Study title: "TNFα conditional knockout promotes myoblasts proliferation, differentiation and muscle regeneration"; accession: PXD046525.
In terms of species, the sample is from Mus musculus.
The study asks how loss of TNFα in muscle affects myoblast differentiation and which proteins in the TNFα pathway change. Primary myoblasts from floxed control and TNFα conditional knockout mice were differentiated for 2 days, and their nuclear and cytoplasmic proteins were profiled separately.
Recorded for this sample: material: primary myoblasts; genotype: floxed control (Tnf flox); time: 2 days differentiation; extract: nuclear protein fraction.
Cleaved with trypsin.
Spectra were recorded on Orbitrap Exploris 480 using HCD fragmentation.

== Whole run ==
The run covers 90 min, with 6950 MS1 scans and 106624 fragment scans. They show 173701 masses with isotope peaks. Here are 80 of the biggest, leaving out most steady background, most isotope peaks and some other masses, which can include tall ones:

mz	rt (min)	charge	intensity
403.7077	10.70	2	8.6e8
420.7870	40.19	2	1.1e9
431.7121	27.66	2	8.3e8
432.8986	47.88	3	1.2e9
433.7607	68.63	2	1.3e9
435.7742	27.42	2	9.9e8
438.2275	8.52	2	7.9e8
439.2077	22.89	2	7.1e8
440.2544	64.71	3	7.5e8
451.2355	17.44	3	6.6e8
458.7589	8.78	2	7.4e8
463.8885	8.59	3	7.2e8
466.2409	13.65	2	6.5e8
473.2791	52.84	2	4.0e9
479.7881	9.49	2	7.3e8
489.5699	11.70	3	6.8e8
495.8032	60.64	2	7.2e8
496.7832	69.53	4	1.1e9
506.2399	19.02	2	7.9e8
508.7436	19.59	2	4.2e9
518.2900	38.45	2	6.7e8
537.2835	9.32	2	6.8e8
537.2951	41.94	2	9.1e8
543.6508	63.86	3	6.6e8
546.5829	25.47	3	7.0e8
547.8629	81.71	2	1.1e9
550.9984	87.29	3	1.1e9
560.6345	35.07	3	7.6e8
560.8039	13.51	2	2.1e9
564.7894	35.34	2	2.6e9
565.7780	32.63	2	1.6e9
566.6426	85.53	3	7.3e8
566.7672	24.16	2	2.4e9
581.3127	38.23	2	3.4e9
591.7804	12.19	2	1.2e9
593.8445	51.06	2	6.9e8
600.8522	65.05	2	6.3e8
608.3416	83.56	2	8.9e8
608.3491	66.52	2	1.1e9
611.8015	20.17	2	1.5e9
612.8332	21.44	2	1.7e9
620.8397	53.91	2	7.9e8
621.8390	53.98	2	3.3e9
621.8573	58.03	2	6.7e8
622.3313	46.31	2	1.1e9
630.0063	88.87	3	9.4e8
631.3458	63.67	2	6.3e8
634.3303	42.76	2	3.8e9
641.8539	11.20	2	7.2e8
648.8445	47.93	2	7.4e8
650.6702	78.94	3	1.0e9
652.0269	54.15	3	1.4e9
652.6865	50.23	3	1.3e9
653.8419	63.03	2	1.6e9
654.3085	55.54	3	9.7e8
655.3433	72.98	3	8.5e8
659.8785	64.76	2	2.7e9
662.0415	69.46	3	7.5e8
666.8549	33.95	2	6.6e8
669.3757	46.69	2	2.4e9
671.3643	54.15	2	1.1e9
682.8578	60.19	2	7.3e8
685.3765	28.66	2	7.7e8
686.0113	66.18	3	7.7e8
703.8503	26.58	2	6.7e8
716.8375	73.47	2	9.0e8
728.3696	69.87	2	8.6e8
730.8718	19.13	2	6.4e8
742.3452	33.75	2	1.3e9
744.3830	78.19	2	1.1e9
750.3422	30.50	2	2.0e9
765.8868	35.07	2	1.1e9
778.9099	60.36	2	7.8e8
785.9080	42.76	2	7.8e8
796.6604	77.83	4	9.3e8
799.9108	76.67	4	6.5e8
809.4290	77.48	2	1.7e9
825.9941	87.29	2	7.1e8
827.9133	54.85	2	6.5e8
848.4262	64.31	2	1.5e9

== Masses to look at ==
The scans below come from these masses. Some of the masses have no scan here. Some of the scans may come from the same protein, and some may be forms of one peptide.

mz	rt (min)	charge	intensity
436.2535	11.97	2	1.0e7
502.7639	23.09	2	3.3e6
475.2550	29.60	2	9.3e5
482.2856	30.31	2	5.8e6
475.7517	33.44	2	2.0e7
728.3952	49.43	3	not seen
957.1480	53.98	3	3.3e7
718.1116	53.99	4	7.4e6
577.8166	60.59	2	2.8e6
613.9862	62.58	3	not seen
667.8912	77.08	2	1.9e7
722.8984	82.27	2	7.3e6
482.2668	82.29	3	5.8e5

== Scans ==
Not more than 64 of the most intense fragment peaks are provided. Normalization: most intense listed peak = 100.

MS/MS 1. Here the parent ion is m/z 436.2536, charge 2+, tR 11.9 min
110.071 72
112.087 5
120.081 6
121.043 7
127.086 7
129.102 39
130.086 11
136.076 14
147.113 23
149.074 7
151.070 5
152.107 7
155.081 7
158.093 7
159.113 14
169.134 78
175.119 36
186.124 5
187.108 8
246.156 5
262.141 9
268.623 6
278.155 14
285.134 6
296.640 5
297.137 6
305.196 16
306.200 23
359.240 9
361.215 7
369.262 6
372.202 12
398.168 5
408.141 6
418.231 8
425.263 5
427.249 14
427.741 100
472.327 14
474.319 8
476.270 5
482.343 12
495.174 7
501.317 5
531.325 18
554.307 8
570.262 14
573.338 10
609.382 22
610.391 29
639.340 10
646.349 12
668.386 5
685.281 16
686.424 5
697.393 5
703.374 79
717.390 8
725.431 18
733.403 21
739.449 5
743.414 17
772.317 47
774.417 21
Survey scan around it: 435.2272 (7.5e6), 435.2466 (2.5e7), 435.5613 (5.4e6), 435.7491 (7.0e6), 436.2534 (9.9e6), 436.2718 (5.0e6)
Fragment assignments:
175.119,y1 +R
646.349,y6
743.414,y7 +P
372.202,y7²⁺
697.393,b7
158.093,y1-NH3
427.249,parent-H2O²⁺
427.741,parent-NH3²⁺
112.087,Imm-R-NH3
Ranking:
1. KPATEGLR | 90%

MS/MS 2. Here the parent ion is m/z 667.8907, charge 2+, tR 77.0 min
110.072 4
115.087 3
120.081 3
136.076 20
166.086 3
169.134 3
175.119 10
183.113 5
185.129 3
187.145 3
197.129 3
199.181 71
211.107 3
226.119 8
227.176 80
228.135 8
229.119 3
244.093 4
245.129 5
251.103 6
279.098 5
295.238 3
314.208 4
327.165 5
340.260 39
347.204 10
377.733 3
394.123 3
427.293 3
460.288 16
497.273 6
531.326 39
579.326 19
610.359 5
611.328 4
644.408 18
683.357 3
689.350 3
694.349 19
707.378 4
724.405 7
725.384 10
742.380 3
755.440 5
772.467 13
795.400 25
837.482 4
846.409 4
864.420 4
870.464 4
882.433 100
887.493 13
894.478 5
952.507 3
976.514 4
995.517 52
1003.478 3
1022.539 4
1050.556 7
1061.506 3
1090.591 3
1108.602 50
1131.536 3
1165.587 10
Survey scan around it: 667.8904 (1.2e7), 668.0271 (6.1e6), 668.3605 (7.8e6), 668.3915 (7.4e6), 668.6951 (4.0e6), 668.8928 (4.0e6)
Fragment assignments:
175.119,y1 +R
579.326,y5
694.349,y6 +N[+0.9840]
795.400,y7 +T
882.433,y8 +S
995.517,y9 +I
1108.602,y10 +L
227.176,b2 +LI
340.260,b3 +L
864.420,y8-H2O
1090.591,y10-H2O
199.181,a2
314.208,internal LIS
427.293,internal ILIS
120.081,Imm-F
Ranking:
1. LILISTN[+0.9840]GSFIR | 99%

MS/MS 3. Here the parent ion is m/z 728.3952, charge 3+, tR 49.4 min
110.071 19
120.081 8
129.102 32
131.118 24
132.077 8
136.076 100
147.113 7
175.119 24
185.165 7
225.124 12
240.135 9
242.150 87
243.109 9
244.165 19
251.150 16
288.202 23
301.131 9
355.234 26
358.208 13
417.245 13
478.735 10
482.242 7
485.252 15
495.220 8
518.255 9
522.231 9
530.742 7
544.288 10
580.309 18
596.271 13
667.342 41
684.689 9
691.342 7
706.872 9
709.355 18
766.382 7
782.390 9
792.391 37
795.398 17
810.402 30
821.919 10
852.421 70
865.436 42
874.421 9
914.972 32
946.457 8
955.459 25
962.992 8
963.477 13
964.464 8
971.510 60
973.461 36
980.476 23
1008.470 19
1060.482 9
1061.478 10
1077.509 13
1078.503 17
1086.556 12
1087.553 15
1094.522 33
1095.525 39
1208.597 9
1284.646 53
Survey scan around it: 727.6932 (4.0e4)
Fragment assignments:
147.113,y1 +K
518.255,y5
874.421,y8 +NEL
1284.646,y12
706.872,y13²⁺ +K
821.919,y15²⁺ +TE
865.436,y16²⁺ +S
914.972,y17²⁺ +V
971.510,y18²⁺ +L
242.150,b2 +LQ
355.234,b3 +L
129.102,y1-H2O
962.992,y18-NH3²⁺
225.124,b2-NH3
243.109,internal GQG
Ranking:
1. LQLVSTEKPALENELGQGEK | 90%
Likely also present: LHDETLTYLNQGQSYEIR, charge 3, m/z 727.36; its peaks: y1 175.119, b2 251.150, y2 288.202, y3 417.245, b4 495.220, y4 580.309, b5 596.271, y5 667.342, b6 709.355, y6 795.398, b7 810.402, y7 852.421, b8 973.461, y8 980.476, y9 1094.522

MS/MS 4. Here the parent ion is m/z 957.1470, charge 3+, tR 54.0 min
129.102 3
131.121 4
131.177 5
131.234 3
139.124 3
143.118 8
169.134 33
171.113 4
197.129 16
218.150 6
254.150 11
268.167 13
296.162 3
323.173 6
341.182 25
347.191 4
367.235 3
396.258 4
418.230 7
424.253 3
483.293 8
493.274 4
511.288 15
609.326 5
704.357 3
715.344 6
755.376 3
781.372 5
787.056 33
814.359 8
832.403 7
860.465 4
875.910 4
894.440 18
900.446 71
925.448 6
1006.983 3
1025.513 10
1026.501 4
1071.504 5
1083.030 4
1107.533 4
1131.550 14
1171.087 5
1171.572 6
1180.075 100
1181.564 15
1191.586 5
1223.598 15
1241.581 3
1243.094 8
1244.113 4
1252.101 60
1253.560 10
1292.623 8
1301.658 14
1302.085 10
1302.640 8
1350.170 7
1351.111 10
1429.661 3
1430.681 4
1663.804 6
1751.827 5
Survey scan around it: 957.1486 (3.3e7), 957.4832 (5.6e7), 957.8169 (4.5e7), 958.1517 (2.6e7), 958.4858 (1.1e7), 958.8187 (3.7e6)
Fragment assignments:
218.150,y2 +AK
347.191,y3 +E
418.230,y4 +A
860.465,y8
1191.586,y11 +SED
1292.623,y12 +T
1429.661,y13 +H
715.344,y13²⁺
1663.804,y15 +PH
832.403,y15²⁺
875.910,y16²⁺ +S
925.448,y17²⁺ +V
1025.513,y19²⁺ +SI
1083.030,y20²⁺ +D
1131.550,y21²⁺ +P
1180.075,y22²⁺ +P
1223.598,y23²⁺ +S
1252.101,y24²⁺ +G
1301.658,y25²⁺ +V
1350.170,y26²⁺ +P
900.446,y26³⁺
171.113,b2 +GL
268.167,b3 +P
367.235,b4 +V
424.253,b5 +G
511.288,b6 +S
129.102,y1-H2O
1171.087,y22-H2O²⁺
1171.572,y22-NH3²⁺
1243.094,y24-H2O²⁺
493.274,b6-H2O
143.118,a2
396.258,a5
483.293,a6
169.134,internal PV-CO
197.129,internal PV
254.150,internal PVG
341.182,internal PVGS
609.326,internal PPDSIV
Ranking:
1. GLPVGSPPDSIVSPHHTSEDSELIAEAK | 99%

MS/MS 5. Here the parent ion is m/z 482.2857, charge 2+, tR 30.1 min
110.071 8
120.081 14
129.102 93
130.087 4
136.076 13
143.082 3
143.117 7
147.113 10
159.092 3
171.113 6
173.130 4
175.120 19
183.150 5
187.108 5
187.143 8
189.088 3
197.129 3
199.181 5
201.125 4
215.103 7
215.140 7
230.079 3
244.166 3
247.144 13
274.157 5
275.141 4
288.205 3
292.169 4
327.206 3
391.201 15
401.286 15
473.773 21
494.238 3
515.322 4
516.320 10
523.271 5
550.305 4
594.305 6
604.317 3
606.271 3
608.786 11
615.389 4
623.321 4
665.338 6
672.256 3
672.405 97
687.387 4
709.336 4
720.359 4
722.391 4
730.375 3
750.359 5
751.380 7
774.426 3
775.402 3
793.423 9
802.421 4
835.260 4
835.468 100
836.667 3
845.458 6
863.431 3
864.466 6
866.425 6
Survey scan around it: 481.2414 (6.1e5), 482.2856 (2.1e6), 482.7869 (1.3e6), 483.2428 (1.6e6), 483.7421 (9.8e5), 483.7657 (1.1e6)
Fragment assignments:
175.120,y1 +R
288.205,y2 +I
401.286,y3 +L
516.320,y4 +D
615.389,y5 +V
672.405,y6 +G
835.468,y7 +Y
292.169,b2 +KY
274.157,b2-H2O
275.141,b2-NH3
473.773,parent-NH3²⁺
187.108,internal VD-CO
215.103,internal VD
136.076,Imm-Y
Ranking:
1. KYGVDLIR | 99%

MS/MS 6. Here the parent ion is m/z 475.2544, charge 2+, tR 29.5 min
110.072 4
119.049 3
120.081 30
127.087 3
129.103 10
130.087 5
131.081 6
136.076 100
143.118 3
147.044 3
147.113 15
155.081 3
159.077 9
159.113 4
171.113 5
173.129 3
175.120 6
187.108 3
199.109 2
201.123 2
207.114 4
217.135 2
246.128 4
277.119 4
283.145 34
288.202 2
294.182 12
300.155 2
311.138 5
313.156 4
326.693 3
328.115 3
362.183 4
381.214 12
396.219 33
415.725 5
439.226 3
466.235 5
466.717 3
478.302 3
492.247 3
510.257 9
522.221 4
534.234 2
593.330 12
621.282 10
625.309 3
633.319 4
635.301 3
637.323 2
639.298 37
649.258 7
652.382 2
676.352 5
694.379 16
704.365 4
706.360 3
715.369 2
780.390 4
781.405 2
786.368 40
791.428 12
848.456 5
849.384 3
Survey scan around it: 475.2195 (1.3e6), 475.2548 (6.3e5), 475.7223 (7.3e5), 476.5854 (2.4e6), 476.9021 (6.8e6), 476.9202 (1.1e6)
Fragment assignments:
147.113,y1 +K
294.182,y2 +F
478.302,y4 +AI
593.330,y5 +D
694.379,y6 +T
791.428,y7 +P
396.219,y7²⁺
848.456,y8 +G
159.077,b2 +TG
129.103,y1-H2O
130.087,y1-NH3
415.725,y8-H2O²⁺
131.081,a2
300.155,internal DAI
120.081,Imm-F
Ranking:
1. TGPTDAIFK | 99%

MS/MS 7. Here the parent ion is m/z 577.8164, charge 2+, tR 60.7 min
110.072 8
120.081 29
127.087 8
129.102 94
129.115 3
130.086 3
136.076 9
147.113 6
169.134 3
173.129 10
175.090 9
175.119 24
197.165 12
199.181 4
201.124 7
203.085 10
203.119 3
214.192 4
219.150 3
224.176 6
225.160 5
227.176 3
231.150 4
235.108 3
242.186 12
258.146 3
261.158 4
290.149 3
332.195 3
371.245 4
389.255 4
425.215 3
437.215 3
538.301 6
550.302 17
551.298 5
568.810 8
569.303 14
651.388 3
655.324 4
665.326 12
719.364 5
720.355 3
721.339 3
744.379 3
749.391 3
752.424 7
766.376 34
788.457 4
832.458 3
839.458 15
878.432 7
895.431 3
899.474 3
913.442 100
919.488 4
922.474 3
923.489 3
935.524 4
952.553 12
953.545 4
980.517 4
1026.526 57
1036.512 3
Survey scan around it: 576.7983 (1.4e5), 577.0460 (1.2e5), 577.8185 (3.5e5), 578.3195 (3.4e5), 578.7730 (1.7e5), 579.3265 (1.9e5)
Fragment assignments:
175.119,y1 +R
290.149,y2 +D
437.215,y3 +F
550.302,y4 +L
665.326,y5 +D
766.376,y6 +T
913.442,y7 +F
1026.526,y8 +L
242.186,b2 +KL
389.255,b3 +F
980.517,b8
895.431,y7-H2O
224.176,b2-H2O
225.160,b2-NH3
371.245,b3-H2O
214.192,a2
568.810,parent-H2O²⁺
569.303,parent-NH3²⁺
261.158,internal LF
120.081,Imm-F
129.115,Imm-R
Ranking:
1. KLFTDLFDR | 99%

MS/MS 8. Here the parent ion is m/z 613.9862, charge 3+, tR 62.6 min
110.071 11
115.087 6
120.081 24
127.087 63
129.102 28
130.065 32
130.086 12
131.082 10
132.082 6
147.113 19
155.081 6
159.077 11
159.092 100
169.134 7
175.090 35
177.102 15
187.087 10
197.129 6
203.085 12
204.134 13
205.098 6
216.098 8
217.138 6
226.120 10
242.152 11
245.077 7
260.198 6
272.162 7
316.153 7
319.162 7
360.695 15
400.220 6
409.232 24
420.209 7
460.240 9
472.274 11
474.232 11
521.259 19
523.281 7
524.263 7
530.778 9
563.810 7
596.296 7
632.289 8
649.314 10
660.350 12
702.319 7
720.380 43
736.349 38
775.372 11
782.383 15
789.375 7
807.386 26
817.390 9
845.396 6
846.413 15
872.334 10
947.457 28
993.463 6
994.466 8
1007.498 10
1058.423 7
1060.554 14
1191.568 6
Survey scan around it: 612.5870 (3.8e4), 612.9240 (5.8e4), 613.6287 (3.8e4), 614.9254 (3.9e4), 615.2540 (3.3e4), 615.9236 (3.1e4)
Fragment assignments:
409.232,y3 +PHR
524.263,y4 +D
720.380,y6 +PV
360.695,y6²⁺
155.081,b2 +GP
782.383,b7
1007.498,b9 +PQ
127.087,a2
110.071,Imm-H
159.092,Imm-W
Ranking:
1. GPIWQEAPQLPVDPHR | 90%
Likely also present: AMTWSHNDMWMLTADHGGYVK, charge 4, m/z 613.52; its peaks: y1 147.113, b2 203.085, y6 660.350, y7 775.372, y8 846.413, y9 947.457

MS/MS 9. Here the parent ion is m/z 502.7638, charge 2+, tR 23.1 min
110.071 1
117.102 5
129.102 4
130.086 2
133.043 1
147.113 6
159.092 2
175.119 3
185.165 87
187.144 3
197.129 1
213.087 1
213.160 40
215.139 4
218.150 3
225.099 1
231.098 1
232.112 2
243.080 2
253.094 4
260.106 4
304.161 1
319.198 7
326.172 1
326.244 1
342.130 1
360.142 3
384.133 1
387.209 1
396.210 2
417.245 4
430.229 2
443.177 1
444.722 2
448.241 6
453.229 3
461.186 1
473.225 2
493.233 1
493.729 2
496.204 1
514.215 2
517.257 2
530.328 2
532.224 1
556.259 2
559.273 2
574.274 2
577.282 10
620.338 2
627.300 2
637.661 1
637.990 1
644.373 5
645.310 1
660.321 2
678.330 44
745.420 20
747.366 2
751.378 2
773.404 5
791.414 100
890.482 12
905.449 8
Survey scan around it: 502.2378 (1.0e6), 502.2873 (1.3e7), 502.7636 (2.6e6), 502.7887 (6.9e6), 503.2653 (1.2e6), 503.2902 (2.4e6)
Fragment assignments:
175.119,y1 +R
304.161,y2 +E
417.245,y3 +I
530.328,y4 +I
644.373,y5 +N
745.420,y6 +T
905.449,y7 +C[+57.0215]
453.229,y7²⁺
260.106,b2 +VC[+57.0215]
232.112,a2
133.043,Imm-C(cam)
Ranking:
1. VC[+57.0215]TNIIER | 90%
Likely also present: LVITEETAK, charge 2, m/z 502.29; its peaks: y1 147.113, b2 213.160, y2 218.150, y3 319.198, b3 326.244, y4 448.241, y5 577.282, y6 678.330, y7 791.414, y8 890.482

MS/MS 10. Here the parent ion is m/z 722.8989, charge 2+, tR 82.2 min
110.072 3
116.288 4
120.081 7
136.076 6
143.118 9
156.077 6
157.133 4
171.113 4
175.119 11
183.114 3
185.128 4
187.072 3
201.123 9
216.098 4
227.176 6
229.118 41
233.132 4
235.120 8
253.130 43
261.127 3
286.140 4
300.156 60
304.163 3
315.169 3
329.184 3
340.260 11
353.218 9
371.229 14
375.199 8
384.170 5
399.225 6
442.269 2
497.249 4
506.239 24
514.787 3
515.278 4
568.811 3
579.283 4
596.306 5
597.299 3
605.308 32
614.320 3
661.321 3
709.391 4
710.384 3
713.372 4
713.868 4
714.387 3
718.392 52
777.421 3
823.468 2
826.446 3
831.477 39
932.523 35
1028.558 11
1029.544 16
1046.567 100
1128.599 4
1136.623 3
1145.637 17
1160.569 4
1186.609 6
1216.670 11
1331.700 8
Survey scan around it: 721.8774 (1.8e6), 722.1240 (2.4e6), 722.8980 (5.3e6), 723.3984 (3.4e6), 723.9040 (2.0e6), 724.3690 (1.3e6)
Fragment assignments:
175.119,y1 +R
304.163,y2 +E
375.199,y3 +A
506.239,y4 +M
605.308,y5 +V
718.392,y6 +L
831.477,y7 +L
932.523,y8 +T
1046.567,y9 +N
1145.637,y10 +V
1216.670,y11 +A
1331.700,y12 +D
229.118,b2 +LD
300.156,b3 +A
399.225,b4 +V
614.320,b6 +NT
1028.558,y9-H2O
1029.544,y9-NH3
514.787,y9-H2O²⁺
515.278,y9-NH3²⁺
1128.599,y10-NH3
596.306,b6-H2O
709.391,b7-H2O
201.123,a2
371.229,a4
714.387,parent-NH3²⁺
143.118,internal AV-CO
171.113,internal AV
187.072,internal DA
216.098,internal NT
227.176,internal LL
286.140,internal DAV
315.169,internal VNT
329.184,internal NTL
442.269,internal NTLL
Ranking:
1. LDAVNTLLVMAER | 99%

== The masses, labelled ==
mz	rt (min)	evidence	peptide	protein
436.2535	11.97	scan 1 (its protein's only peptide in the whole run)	KPATEGLR	Predicted gene, EG432870 (Q3UY29) (rests on one peptide)
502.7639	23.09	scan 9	VC[+57.0215]TNIIER	Myof
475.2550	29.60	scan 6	TGPTDAIFK	Pcbp3
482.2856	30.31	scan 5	KYGVDLIR	Wdr82
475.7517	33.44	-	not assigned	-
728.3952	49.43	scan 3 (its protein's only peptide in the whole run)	LQLVSTEKPALENELGQGEK	Msantd4 (rests on one peptide)
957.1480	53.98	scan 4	GLPVGSPPDSIVSPHHTSEDSELIAEAK	Utrn
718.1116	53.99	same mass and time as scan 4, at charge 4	GLPVGSPPDSIVSPHHTSEDSELIAEAK	Utrn
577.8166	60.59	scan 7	KLFTDLFDR	Csnk1g2 (or a close relative)
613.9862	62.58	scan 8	GPIWQEAPQLPVDPHR	Dhx30
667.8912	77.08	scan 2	LILISTN[+0.9840]GSFIR	Wdr82
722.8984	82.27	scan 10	LDAVNTLLVMAER	Myof
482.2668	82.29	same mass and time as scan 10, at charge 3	LDAVNTLLVMAER	Myof

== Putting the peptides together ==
- Scans 2 and 5: 2 peptides of WD repeat-containing protein 82 (Wdr82, Q8BFQ4). These scans cover residues 63-70 and 208-219 of its 313 residues.
- Scans 9 and 10: 2 peptides of Myoferlin (Myof, Q69ZN7). These scans cover residues 408-415 and 641-653 of its 2048 residues.